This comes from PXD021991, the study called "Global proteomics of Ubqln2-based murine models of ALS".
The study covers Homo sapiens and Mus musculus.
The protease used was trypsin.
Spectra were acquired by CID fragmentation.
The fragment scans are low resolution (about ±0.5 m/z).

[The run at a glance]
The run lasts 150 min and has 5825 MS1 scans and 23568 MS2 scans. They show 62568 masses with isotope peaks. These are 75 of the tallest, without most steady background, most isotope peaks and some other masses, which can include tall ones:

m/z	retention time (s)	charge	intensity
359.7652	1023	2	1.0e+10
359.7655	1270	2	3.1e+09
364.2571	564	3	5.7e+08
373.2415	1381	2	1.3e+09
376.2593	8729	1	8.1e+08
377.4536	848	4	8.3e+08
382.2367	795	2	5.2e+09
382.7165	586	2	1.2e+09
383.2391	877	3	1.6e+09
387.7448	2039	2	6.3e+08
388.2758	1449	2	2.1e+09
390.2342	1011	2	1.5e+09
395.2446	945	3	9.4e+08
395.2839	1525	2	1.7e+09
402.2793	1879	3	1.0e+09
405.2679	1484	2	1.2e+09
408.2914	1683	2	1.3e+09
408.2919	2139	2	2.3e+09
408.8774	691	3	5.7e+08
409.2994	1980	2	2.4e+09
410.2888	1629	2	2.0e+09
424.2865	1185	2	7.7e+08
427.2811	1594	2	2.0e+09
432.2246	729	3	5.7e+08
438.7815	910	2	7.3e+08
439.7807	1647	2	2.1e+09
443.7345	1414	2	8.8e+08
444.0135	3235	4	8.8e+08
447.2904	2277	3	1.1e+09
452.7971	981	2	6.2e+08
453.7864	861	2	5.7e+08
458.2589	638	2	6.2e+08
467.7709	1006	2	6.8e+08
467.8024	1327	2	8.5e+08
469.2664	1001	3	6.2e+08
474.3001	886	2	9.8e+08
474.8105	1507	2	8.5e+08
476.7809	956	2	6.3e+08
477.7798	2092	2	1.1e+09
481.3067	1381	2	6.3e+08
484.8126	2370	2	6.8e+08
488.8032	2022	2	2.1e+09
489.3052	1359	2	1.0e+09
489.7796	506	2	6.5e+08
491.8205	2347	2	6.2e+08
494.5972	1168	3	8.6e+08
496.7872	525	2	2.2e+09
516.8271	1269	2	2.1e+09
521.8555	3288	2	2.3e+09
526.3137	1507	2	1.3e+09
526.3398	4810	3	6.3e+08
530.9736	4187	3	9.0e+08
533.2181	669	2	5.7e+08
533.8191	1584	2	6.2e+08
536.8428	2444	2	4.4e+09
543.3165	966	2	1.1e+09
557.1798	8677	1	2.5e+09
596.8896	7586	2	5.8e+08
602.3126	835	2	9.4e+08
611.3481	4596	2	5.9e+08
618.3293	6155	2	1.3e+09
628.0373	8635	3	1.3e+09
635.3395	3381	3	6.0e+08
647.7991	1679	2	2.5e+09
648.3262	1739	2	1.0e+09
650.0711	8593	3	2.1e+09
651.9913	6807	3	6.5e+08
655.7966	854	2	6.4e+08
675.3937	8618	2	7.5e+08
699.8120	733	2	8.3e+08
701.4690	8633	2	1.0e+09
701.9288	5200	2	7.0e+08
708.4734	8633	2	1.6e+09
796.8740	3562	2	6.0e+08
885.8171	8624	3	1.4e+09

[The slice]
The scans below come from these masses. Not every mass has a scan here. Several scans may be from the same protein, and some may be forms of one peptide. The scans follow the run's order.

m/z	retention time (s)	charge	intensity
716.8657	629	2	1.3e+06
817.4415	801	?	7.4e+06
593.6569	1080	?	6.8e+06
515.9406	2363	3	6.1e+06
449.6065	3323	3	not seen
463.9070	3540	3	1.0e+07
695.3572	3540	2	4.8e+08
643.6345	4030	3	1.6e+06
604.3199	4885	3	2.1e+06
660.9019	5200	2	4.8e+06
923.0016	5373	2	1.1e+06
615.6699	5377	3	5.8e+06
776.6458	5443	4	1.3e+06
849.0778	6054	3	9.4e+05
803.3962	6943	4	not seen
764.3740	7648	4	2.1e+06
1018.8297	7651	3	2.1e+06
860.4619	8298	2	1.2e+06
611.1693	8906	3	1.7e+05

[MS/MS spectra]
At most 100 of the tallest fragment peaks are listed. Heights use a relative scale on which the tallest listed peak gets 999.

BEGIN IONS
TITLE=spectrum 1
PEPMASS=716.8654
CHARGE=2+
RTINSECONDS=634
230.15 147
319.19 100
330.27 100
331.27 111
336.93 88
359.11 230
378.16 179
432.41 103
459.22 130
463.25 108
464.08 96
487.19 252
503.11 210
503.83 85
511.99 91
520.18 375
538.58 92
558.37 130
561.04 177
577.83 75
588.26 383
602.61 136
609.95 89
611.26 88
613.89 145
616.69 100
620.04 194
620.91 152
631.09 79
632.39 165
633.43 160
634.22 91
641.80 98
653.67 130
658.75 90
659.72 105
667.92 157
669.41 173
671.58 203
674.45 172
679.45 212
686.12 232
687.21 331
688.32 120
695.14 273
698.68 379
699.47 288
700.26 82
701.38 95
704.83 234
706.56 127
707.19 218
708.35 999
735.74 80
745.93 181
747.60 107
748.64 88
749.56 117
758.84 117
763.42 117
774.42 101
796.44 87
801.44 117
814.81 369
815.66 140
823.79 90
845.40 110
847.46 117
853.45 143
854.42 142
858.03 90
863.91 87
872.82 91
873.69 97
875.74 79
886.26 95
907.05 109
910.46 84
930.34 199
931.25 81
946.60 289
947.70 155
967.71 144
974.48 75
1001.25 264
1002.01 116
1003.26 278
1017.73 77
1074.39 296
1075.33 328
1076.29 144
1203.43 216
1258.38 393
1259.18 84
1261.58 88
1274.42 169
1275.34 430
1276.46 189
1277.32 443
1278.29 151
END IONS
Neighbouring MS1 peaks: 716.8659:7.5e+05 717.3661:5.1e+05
Labelled peaks: y4 (561.04) | y9 (1075.33) | b2 +[TMT6plex]-QE (487.19) | b4 +AQ (686.12) | b7 +SVE (1001.25) | b9 +QE (1258.38) | a2 (459.22) | y9 isotope (1076.29)
Putative peptide: [TMT6plex]-QEAQSVEQER (near certain)

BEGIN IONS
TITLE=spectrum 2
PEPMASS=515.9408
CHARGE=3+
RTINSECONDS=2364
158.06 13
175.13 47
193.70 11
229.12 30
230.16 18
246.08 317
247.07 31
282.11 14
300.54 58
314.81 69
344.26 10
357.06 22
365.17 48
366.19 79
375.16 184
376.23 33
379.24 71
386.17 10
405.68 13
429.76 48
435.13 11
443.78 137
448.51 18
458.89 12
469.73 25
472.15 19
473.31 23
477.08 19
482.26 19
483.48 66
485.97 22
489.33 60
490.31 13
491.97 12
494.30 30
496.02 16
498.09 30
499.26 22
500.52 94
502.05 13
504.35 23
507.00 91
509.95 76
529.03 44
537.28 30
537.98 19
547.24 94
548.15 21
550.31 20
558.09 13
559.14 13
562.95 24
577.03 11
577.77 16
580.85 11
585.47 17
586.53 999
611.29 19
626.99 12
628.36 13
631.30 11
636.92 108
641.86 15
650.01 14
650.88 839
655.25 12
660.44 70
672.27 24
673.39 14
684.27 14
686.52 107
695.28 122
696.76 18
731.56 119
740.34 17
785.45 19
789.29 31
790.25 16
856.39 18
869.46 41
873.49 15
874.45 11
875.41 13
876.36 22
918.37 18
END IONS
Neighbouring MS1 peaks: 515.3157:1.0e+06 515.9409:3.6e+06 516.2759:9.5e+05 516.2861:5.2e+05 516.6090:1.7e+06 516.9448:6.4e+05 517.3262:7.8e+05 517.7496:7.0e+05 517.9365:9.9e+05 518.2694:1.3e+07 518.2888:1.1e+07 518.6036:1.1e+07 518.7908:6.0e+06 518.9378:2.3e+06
Labelled peaks: y1 +R (175.13) | y2 +A (246.08) | y3 +E (375.16) | y5 +GD (547.24) | y6 +L (660.44) | y7 +E (789.29) | b3 2+ +[TMT6plex]-RIE (314.81) | b4 2+ +E (379.24) | b5 2+ +E (443.78) | b6 2+ +L (500.52) | b7 2+ +G (529.03) | b8 2+ +D (586.53) | b9 2+ +E (650.88) | b10 2+ +A (686.52) | y2-NH3 (229.12) | b5-NH3 (869.46) | y3 isotope (376.23) | y5 isotope (548.15) | y7 isotope (790.25)
Putative peptide: [TMT6plex]-RIEEELGDEAR (near certain)

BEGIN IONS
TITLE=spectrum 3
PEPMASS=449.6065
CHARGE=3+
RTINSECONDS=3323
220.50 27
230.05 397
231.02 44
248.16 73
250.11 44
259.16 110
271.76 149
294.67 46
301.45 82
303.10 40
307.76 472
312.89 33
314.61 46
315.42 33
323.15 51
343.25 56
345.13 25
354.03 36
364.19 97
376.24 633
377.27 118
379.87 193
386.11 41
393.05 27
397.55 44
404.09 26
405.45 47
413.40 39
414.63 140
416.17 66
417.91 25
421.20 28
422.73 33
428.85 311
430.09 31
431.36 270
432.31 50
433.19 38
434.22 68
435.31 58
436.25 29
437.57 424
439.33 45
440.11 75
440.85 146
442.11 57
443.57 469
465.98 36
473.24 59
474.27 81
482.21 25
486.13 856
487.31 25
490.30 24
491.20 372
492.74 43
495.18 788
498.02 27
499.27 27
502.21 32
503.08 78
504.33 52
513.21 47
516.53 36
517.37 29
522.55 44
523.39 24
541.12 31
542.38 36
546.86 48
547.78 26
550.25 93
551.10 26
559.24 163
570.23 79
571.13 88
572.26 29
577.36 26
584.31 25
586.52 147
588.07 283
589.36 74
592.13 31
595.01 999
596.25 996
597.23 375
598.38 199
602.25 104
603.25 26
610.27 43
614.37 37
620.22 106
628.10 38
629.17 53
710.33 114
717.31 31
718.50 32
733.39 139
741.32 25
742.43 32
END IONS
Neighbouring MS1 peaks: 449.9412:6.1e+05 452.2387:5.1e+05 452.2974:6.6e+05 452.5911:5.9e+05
Labelled peaks: y1 +K[TMT6plex] (376.24) | y2 +D (491.20) | y3 +E (620.22) | y4 +L (733.39) | b1 +[TMT6plex]-I (343.25) | b2 +R (499.27) | b3 +D (614.37) | b3 2+ (307.76) | b4 2+ +L (364.19) | b5 2+ +E (428.85) | b6 2+ +D (486.13) | y2-NH3 (474.27) | y3-H2O (602.25) | precursor-H2O 3+ (443.57) | y1 isotope (377.27)
Putative peptide: [TMT6plex]-IRDLEDK[TMT6plex] (likely)

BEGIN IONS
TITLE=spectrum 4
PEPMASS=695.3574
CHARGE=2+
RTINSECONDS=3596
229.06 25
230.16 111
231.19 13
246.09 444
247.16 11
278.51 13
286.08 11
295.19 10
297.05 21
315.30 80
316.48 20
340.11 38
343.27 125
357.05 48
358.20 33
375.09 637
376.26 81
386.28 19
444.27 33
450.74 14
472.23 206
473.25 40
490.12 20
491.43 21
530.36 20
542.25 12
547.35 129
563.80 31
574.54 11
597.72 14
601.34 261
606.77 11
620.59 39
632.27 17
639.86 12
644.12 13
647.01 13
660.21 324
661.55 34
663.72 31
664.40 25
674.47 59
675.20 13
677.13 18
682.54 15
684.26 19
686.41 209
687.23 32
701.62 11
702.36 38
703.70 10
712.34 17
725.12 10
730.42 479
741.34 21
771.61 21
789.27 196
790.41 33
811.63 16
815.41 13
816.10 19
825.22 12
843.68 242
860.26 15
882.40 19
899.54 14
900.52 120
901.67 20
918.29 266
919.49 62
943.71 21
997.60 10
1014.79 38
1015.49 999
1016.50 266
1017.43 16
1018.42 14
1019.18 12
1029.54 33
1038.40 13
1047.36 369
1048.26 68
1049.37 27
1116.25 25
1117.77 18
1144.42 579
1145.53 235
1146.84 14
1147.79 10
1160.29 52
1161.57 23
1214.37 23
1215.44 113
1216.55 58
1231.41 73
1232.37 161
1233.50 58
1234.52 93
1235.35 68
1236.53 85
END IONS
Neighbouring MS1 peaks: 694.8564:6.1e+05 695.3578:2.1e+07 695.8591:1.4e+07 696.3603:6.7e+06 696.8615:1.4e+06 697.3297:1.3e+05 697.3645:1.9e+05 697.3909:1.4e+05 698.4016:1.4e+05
Against scan 2, this peptide measures about 156.10 Da lighter. Shared peaks include scan 2's y2, y3, y5, y6 and y7.
Labelled peaks: y2 +AR (246.09) | y3 +E (375.09) | y4 +D (490.12) | y5 +G (547.35) | y6 +L (660.21) | y7 +E (789.27) | y8 +E (918.29) | y9 +E (1047.36) | b1 +[TMT6plex]-I (343.27) | b2 +E (472.23) | b3 +E (601.34) | b4 +E (730.42) | b6 +LG (900.52) | b7 +D (1015.49) | b8 +E (1144.42) | b9 +A (1215.44) | y2-NH3 (229.06) | y3-H2O (357.05) | a1 (315.30) | a2 (444.27) | a4 (702.36) | precursor-H2O 2+ (686.41) | y3 isotope (376.26) | y7 isotope (790.41) | b6 isotope (901.67) | y8 isotope (919.49) | b7 isotope (1016.50) | y9 isotope (1048.26) | b8 isotope (1145.53) | b9 isotope (1216.55)
Putative peptide: [TMT6plex]-IEEELGDEAR (near certain)

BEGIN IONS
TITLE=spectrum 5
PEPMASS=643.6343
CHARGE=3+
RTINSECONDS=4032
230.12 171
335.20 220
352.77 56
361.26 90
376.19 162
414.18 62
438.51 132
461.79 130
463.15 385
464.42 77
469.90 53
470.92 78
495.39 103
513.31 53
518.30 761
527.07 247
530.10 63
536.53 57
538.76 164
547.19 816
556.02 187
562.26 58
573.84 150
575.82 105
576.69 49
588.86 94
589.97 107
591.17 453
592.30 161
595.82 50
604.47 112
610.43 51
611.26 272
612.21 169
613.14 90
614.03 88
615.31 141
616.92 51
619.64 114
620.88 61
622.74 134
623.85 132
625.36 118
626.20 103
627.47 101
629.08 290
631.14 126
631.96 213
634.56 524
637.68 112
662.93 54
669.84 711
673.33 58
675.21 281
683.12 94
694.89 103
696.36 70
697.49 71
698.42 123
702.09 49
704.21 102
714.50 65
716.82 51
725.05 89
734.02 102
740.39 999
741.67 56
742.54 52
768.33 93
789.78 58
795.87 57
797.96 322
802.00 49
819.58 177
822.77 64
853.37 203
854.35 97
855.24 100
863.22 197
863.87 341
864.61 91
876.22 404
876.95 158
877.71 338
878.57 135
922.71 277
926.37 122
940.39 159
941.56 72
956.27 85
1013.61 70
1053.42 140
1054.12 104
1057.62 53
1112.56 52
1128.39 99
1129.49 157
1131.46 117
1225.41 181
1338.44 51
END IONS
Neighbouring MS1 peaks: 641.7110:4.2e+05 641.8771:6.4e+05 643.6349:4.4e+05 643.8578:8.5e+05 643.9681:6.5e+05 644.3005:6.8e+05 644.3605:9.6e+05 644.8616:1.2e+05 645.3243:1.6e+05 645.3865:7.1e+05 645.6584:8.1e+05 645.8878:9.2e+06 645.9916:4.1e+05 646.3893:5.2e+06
Labelled peaks: y2 +C[Carbamidomethyl]R (335.20) | y3 +Q (463.15) | y4 +Q (591.17) | y5 +L (704.21) | y5 2+ (352.77) | y7 +GD (876.22) | y7 2+ (438.51) | y8 2+ +I (495.39) | y9 2+ +S (538.76) | b5 (853.37) | b6 +S (940.39) | b7 +I (1053.42) | b7 2+ (527.07) | b8 2+ +G (556.02) | b9 +D (1225.41) | b10 +L (1338.44) | b10 2+ (669.84) | b11 2+ +Q (734.02) | b12 2+ +Q (797.96) | b13 2+ +C[Carbamidomethyl] (877.71) | b7-H2O 2+ (518.30) | b9-H2O 2+ (604.47) | precursor-H2O 3+ (637.68) | y4 isotope (592.30) | b5 isotope (854.35) | b6 isotope (941.56)
Putative peptide: [TMT6plex]-ESDYESIGDLQQC[Carbamidomethyl]R (near certain)

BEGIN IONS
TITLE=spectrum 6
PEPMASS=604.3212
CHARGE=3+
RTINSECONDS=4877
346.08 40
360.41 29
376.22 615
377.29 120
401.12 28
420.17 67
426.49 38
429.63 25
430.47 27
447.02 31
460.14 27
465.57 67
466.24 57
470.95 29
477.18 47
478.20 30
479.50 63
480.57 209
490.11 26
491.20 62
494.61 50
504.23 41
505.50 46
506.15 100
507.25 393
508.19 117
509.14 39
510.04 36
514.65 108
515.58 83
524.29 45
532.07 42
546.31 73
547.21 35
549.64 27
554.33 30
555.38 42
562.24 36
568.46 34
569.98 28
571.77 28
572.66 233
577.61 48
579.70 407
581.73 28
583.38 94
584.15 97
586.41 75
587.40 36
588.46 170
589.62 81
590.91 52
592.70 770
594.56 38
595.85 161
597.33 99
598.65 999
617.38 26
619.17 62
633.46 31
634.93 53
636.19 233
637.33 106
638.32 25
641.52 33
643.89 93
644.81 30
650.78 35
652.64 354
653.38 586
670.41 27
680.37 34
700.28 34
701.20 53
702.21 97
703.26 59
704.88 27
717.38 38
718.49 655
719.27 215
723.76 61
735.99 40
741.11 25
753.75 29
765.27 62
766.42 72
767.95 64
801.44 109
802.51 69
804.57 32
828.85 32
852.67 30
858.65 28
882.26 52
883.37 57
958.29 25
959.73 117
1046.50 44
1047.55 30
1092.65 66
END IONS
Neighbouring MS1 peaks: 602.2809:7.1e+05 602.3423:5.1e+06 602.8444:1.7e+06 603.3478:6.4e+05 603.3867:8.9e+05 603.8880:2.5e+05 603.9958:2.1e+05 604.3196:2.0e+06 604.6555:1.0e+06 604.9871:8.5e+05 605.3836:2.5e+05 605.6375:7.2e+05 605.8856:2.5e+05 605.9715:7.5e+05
Labelled peaks: y1 +K[TMT6plex] (376.22) | y2 +M (507.25) | y3 +E (636.19) | y4 +E (765.27) | y7 2+ +GTS (506.15) | b4 (702.21) | b5 +V (801.44) | b7 2+ +GT (480.57) | b8 +S (1046.50) | b9 2+ +E (588.46) | b10 2+ +E (652.64) | b11 2+ +M (718.49) | b8-H2O 2+ (514.65) | b10-H2O 2+ (643.89) | precursor-H2O 3+ (598.65) | y1 isotope (377.29) | y2 isotope (508.19) | y3 isotope (637.33) | b4 isotope (703.26) | b5 isotope (802.51) | b8 isotope (1047.55)
Putative peptide: [TMT6plex]-AC[Carbamidomethyl]LQVGTSEEMK[TMT6plex] (near certain)

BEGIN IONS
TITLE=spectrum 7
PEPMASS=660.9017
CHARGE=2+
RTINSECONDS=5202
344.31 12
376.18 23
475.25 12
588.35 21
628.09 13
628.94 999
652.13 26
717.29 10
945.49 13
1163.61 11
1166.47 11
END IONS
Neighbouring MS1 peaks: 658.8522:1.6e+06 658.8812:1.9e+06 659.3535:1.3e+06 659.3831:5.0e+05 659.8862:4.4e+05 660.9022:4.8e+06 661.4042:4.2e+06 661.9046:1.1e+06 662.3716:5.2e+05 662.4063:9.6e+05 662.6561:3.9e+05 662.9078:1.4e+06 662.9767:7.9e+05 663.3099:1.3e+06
Labelled peaks: y1 +K[TMT6plex] (376.18) | y2 +V (475.25) | y3 +I (588.35) | b6 (945.49)
Putative peptide: [TMT6plex]-NLM[Oxidation]EIVK[TMT6plex] (very likely)

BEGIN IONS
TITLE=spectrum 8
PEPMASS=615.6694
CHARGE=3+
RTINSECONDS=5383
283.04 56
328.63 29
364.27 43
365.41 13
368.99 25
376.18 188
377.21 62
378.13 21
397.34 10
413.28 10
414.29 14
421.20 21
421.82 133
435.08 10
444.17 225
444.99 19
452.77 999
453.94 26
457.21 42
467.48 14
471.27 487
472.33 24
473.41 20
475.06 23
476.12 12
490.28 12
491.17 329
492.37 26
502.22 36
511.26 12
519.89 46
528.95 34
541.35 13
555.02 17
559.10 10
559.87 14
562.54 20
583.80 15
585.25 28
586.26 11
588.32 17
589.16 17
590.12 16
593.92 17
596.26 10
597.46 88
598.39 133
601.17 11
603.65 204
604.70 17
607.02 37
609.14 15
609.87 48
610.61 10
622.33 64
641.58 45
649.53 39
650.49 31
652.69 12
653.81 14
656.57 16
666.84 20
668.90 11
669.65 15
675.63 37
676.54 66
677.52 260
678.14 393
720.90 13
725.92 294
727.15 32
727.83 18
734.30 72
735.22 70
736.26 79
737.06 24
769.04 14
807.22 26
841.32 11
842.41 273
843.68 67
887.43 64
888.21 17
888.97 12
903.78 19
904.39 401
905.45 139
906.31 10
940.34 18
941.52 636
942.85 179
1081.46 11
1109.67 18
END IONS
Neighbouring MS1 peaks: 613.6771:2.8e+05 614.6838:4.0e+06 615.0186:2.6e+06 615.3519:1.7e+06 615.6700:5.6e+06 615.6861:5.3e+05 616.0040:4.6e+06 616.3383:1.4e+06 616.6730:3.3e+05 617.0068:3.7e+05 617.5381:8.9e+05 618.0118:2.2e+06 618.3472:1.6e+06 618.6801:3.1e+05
Labelled peaks: y1 +K[TMT6plex] (376.18) | y2 +D (491.17) | y3 +M (622.33) | y4 +N (736.26) | y5 +A (807.22) | y6 +P (904.39) | y6 2+ (452.77) | y7 2+ +V (502.22) | b3 +[TMT6plex]-LQN (585.25) | b6 +AAD (842.41) | b6 2+ (421.82) | b7 +V (941.52) | b8 2+ +P (519.89) | b11 2+ +ANM (678.14) | y6-NH3 (887.43) | y6-NH3 2+ or y6-H2O 2+ (444.17) | b2 or b7 2+ (471.27) | y1 isotope (377.21) | b3 isotope (586.26) | y4 isotope (737.06) | y6 isotope (905.45)
Putative peptide: [TMT6plex]-LQNAADVPANMDK[TMT6plex] (near certain)

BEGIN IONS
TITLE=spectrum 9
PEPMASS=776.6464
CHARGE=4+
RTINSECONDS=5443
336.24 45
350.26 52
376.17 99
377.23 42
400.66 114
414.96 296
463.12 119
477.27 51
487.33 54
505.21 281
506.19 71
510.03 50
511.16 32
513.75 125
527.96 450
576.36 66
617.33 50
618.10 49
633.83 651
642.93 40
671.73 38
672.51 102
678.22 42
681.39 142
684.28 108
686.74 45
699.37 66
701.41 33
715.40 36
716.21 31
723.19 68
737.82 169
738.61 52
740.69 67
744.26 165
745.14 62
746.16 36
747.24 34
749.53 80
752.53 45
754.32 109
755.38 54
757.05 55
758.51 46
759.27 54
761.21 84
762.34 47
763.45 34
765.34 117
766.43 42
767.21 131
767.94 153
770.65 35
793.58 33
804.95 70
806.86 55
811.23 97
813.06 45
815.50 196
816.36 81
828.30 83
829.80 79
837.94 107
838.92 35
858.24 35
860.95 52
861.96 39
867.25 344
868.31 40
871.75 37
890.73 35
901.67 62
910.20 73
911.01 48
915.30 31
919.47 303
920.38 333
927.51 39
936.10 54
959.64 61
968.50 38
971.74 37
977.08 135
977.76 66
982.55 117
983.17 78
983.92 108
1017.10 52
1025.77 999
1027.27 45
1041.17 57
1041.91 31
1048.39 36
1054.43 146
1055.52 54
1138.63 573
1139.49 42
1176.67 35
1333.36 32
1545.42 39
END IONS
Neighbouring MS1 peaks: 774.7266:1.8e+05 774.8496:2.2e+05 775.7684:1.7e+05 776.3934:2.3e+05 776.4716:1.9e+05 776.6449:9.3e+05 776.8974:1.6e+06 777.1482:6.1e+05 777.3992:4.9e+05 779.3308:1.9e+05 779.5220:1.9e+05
Labelled peaks: y1 +K[TMT6plex] (376.17) | y2 +E (505.21) | y4 +ED (749.53) | y10 2+ (737.82) | y12 2+ +EA (837.94) | y13 2+ +Y (919.47) | y14 2+ +D (977.08) | y15 2+ +P (1025.77) | y15 3+ (684.28) | y17 2+ +PE (1138.63) | b4 (699.37) | b5 +E (828.30) | b5 2+ (414.96) | b6 2+ +P (463.12) | b7 +E (1054.43) | b7 2+ (527.96) | b9 2+ +PD (633.83) | b12 2+ +YEA (815.50) | b14 2+ +IQ (936.10) | b20 3+ (867.25) | y2-H2O (487.33) | b4-H2O or y9 2+ (681.39) | y2 isotope (506.19) | b7 isotope (1055.52)
Putative peptide: [TMT6plex]-RPSEEPEPDYEAIQTLNREDEK[TMT6plex] (near certain)

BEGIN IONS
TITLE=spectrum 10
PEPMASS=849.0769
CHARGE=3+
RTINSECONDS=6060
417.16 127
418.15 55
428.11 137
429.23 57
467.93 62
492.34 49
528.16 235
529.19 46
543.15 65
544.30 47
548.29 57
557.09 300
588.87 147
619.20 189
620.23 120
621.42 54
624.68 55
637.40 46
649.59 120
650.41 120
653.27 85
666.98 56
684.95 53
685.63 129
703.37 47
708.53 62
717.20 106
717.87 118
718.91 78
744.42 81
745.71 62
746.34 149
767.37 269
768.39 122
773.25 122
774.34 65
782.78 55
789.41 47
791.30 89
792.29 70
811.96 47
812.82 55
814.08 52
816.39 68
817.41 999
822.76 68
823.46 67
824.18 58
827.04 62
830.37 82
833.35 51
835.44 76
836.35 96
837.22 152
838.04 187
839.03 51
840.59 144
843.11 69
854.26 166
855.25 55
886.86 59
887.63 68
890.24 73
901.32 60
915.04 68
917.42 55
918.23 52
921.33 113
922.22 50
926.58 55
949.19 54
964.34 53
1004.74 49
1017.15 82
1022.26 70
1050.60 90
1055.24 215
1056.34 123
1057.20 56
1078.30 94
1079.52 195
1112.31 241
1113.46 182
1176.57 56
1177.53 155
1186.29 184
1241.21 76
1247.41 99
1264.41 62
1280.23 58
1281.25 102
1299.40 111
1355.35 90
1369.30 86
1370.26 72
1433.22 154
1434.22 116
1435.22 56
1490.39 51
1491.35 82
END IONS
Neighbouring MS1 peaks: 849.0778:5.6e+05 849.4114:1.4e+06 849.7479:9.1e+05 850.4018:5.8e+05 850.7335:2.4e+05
Labelled peaks: y4 (428.11) | y5 +D (543.15) | y7 +DD (773.25) | y9 +GA (901.32) | y11 +PG (1055.24) | y11 2+ (528.16) | y12 +G (1112.31) | y12 2+ (557.09) | y14 2+ +GE (649.59) | y15 +A (1369.30) | y15 2+ (685.63) | b2 +[TMT6plex]-VY (492.34) | b4 +FQ (767.37) | b5 +S (854.26) | b9 (1176.57) | b10 +A (1247.41) | b12 2+ +GE (717.20) | b17 2+ (886.86) | b23 2+ (1186.29) | b5-H2O (836.35) | b20-H2O 2+ (1050.60) | b5-NH3 or y19-H2O 2+ (837.22) | b4 isotope (768.39) | y7 isotope (774.34) | b5 isotope (855.25) | y11 isotope (1056.34) | y12 isotope (1113.46) | y15 isotope (1370.26)
Putative peptide: [TMT6plex]-VYFQSPPGAAGEGPGGADDDGPVR (near certain)

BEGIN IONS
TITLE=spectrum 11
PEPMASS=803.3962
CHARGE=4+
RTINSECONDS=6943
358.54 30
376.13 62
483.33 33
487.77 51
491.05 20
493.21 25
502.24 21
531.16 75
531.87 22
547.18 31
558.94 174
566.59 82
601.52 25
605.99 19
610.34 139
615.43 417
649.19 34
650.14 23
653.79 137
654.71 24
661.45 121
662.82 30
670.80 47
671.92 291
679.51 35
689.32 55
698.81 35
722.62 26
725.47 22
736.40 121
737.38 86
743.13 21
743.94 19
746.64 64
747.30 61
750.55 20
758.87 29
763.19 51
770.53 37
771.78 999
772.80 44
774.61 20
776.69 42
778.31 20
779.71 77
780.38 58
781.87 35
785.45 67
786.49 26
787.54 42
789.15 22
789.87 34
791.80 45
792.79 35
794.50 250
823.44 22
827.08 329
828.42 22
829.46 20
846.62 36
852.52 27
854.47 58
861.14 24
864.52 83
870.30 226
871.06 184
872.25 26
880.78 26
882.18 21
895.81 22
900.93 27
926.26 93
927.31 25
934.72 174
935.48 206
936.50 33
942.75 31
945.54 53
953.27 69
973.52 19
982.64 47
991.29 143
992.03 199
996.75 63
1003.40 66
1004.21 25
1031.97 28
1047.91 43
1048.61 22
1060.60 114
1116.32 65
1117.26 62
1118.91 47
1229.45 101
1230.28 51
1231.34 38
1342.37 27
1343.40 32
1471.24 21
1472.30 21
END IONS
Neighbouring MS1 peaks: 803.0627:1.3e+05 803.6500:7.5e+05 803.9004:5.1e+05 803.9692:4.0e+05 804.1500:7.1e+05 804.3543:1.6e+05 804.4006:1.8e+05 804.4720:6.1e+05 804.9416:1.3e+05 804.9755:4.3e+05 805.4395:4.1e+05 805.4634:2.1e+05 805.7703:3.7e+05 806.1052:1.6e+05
Labelled peaks: y8 2+ (566.59) | y9 2+ +S (610.34) | y10 2+ +S (653.79) | y12 2+ +DA (746.64) | y13 2+ +C[Carbamidomethyl] (827.08) | y14 2+ +S (870.30) | y15 2+ +E (934.72) | y16 2+ +I (991.29) | y16 3+ (661.45) | y17 2+ +I (1047.91) | b3 +[TMT6plex]-EAE (558.94) | b8 (1116.32) | b9 +I (1229.45) | b9 2+ (615.43) | b10 +I (1342.37) | b4 or b10 2+ (671.92) | b11 2+ or y18 3+ (736.40) | y15-NH3 2+ or y15-H2O 2+ (926.26) | b9 isotope (1230.28)
Putative peptide: [TMT6plex]-EAELDSELIIESC[Carbamidomethyl]DASSASEESPK[TMT6plex]R (near certain)

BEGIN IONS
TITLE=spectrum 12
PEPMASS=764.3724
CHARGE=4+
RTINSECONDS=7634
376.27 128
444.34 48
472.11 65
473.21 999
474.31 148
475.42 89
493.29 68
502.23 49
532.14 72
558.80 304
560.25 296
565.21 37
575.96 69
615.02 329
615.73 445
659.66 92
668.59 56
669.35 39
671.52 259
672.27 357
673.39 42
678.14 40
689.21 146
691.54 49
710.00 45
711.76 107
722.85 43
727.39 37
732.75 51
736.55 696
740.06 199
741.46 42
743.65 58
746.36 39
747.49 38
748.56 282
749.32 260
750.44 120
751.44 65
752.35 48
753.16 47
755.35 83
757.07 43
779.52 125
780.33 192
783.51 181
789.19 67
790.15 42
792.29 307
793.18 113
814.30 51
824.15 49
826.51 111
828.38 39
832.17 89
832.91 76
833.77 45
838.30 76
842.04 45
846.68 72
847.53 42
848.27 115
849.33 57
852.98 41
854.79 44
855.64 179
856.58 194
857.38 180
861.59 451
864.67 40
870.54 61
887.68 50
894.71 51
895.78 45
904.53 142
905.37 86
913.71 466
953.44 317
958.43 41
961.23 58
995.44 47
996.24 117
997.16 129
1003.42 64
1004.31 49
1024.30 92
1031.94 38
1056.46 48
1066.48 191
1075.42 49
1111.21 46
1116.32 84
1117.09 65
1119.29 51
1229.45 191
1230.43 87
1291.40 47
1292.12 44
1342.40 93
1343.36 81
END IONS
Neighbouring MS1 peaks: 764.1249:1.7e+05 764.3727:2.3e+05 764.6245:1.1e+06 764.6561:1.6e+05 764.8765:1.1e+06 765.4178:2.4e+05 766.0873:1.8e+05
Relative to scan 11, this peptide measures about 156.10 Da lighter. Shared peaks include scan 11's b8 and b9. Moved by the same mass, divided by the ion's charge: scan 11's y13 2+ to 748.56 (y12 2+ here), y14 2+ to 792.29 (y13 2+ here), y15 2+ to 856.58 (y14 2+ here), y16 2+ to 913.71 (y15 2+ here).
Labelled peaks: y1 +K[TMT6plex] (376.27) | y2 +P (473.21) | y3 +S (560.25) | y4 +E (689.21) | y6 +SE (905.37) | y12 2+ (748.56) | y13 2+ +S (792.29) | y14 2+ +E (856.58) | y15 2+ +I (913.71) | b4 (672.27) | b7 +DSE (1003.42) | b8 +L (1116.32) | b8 2+ (558.80) | b9 +I (1229.45) | b12 2+ +IES (780.33) | b15 2+ +C[Carbamidomethyl]DA (953.44) | b16 2+ +S (996.24) | b18 2+ +SA (1075.42) | b22 2+ (1291.40) | b18-H2O 2+ (1066.48) | y2 isotope (474.31) | b4 isotope (673.39) | b7 isotope (1004.31) | b9 isotope (1230.43)
Putative peptide: [TMT6plex]-EAELDSELIIESC[Carbamidomethyl]DASSASEESPK[TMT6plex] (near certain)

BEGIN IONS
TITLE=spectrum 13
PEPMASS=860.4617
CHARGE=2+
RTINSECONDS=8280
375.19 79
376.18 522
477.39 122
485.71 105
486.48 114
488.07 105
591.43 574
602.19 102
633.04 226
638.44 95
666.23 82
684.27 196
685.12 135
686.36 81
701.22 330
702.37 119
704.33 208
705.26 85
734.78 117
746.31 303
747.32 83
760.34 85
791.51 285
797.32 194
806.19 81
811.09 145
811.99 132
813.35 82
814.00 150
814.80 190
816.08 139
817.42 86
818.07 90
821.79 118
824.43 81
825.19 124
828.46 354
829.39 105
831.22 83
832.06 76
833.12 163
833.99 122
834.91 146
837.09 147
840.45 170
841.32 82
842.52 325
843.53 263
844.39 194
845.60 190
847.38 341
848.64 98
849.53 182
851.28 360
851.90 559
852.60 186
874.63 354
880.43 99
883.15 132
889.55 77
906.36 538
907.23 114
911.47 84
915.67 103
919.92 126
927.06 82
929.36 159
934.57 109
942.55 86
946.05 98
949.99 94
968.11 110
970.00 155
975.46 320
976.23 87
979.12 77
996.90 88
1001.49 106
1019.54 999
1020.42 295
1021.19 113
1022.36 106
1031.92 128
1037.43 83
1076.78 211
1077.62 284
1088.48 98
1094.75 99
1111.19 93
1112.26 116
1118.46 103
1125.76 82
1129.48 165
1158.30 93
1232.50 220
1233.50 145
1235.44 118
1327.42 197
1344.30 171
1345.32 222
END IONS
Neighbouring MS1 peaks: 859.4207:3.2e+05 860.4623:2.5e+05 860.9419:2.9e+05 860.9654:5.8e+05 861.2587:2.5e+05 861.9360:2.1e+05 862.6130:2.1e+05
Labelled peaks: y1 +K[TMT6plex] (376.18) | y2 +T (477.39) | y3 +N (591.43) | y4 +L (704.33) | y5 +S (791.51) | y6 +D (906.36) | y7 +L (1019.54) | y8 +V (1118.46) | y9 +N (1232.50) | b3 +NME (375.19) | b4 +L (488.07) | b5 +N (602.19) | b6 +V (701.22) | b8 +LD (929.36) | b10 +SL (1129.48) | y6-NH3 (889.55) | b6-NH3 (684.27) | b7-NH3 (797.32) | precursor-H2O 2+ (851.28) | b6 isotope (702.37) | y4 isotope (705.26) | y6 isotope (907.23) | y7 isotope (1020.42) | y9 isotope (1233.50)
Putative peptide: NMELNVLDSLNTK[TMT6plex] (near certain)

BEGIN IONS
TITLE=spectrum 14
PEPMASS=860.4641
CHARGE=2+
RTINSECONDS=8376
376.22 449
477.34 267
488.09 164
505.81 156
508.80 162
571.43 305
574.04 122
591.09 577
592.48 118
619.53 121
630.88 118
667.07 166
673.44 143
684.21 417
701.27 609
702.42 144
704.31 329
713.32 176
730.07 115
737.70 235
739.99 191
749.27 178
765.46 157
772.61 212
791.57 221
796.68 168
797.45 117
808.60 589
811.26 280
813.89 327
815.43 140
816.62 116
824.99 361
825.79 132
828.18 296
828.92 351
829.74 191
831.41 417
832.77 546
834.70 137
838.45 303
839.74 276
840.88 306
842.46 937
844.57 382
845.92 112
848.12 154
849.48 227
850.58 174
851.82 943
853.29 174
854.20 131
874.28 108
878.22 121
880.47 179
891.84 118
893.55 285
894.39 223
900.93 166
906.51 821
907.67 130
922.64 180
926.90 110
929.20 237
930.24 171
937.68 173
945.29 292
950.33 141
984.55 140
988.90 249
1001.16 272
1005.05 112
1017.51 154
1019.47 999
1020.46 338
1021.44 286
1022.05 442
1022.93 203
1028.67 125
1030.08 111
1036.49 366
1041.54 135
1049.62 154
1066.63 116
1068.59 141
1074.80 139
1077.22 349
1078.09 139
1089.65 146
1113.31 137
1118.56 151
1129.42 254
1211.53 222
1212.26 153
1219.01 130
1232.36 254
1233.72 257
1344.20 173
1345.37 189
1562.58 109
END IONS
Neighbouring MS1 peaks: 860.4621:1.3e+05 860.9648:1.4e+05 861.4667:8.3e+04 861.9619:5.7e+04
Same precursor as scan 13, but 2 min later. Shared peaks include that scan's y1, y2, y3, y4, y5, y6, y7 and y8.
Labelled peaks: y1 +K[TMT6plex] (376.22) | y2 +T (477.34) | y3 +N (591.09) | y4 +L (704.31) | y5 +S (791.57) | y6 +D (906.51) | y7 +L (1019.47) | y8 +V (1118.56) | b4 (488.09) | b6 +NV (701.27) | b8 +LD (929.20) | b10 +SL (1129.42) | b6 isotope (702.42) | y6 isotope (907.67) | b8 isotope (930.24) | y7 isotope (1020.46)
Putative peptide: NMELNVLDSLNTK[TMT6plex] (near certain)

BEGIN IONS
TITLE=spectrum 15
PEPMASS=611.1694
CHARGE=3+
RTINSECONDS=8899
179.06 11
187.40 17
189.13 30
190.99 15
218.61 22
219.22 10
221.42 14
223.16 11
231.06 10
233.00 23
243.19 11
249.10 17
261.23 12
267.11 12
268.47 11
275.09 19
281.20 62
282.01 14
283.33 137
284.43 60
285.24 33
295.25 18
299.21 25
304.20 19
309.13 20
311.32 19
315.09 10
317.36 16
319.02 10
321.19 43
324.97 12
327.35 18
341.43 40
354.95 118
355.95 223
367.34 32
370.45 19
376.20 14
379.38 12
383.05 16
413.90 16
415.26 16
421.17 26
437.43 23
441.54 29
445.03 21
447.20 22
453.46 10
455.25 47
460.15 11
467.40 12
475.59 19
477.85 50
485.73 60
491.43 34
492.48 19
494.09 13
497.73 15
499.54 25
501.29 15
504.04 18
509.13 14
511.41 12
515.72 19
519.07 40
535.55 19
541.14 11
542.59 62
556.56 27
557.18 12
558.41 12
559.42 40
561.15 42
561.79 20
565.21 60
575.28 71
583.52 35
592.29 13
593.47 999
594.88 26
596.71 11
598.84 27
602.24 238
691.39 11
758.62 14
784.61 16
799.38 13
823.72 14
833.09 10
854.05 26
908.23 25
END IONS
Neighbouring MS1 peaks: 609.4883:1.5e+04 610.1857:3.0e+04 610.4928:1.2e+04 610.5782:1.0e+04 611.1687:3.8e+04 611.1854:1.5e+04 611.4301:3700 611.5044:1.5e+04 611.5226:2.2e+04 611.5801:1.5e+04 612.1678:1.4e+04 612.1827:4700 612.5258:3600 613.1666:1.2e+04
Labelled peaks: nothing assigned
Putative peptide: no peptide assigned

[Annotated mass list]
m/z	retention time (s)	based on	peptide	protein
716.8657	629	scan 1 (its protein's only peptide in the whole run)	[TMT6plex]-QEAQSVEQER	Zbed3 (rests on one peptide)
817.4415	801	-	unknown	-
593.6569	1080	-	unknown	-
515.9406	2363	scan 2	[TMT6plex]-RIEEELGDEAR	Eno2
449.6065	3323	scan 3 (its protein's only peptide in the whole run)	[TMT6plex]-IRDLEDK[TMT6plex] (uncertain)	JAKMIP2, if the peptide is right (rests on one peptide)
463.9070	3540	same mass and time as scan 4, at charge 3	[TMT6plex]-IEEELGDEAR	Eno2
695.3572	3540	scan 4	[TMT6plex]-IEEELGDEAR	Eno2
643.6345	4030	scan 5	[TMT6plex]-ESDYESIGDLQQC[Carbamidomethyl]R	Pag1
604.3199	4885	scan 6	[TMT6plex]-AC[Carbamidomethyl]LQVGTSEEMK[TMT6plex]	Nup214
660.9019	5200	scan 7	[TMT6plex]-NLM[Oxidation]EIVK[TMT6plex]	Ap3d1
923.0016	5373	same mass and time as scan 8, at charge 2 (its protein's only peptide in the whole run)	[TMT6plex]-LQNAADVPANMDK[TMT6plex]	Nt5c2 (rests on one peptide)
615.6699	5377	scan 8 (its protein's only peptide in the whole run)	[TMT6plex]-LQNAADVPANMDK[TMT6plex]	Nt5c2 (rests on one peptide)
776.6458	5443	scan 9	[TMT6plex]-RPSEEPEPDYEAIQTLNREDEK[TMT6plex]	Pag1
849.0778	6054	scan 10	[TMT6plex]-VYFQSPPGAAGEGPGGADDDGPVR	Ppp1r14b
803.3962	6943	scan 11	[TMT6plex]-EAELDSELIIESC[Carbamidomethyl]DASSASEESPK[TMT6plex]R	Rtn1
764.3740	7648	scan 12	[TMT6plex]-EAELDSELIIESC[Carbamidomethyl]DASSASEESPK[TMT6plex]	Rtn1
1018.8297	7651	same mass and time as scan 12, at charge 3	[TMT6plex]-EAELDSELIIESC[Carbamidomethyl]DASSASEESPK[TMT6plex]	Rtn1
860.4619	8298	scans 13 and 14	NMELNVLDSLNTK[TMT6plex]	Ap3d1
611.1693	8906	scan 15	unknown	-

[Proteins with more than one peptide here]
- Scans 2 and 4: 2 peptides of Gamma-enolase (Eno2, P17183). These scans cover residues 412-422 of its 434 residues.
- Scans 5 and 9: 2 peptides of Phosphoprotein associated with glycosphingolipid-enriched microdomains 1 (Pag1, Q3U1F9). These scans cover residues 377-398 and 411-424 of its 429 residues.
- Scans 7, 13 and 14: 2 peptides of AP-3 complex subunit delta-1 (Ap3d1, O54774). These scans cover residues 372-378 and 1009-1021 of its 1199 residues.
- Scans 11 and 12: 2 peptides of Reticulon-1 (Rtn1, Q8K0T0). These scans cover residues 459-483 of its 780 residues.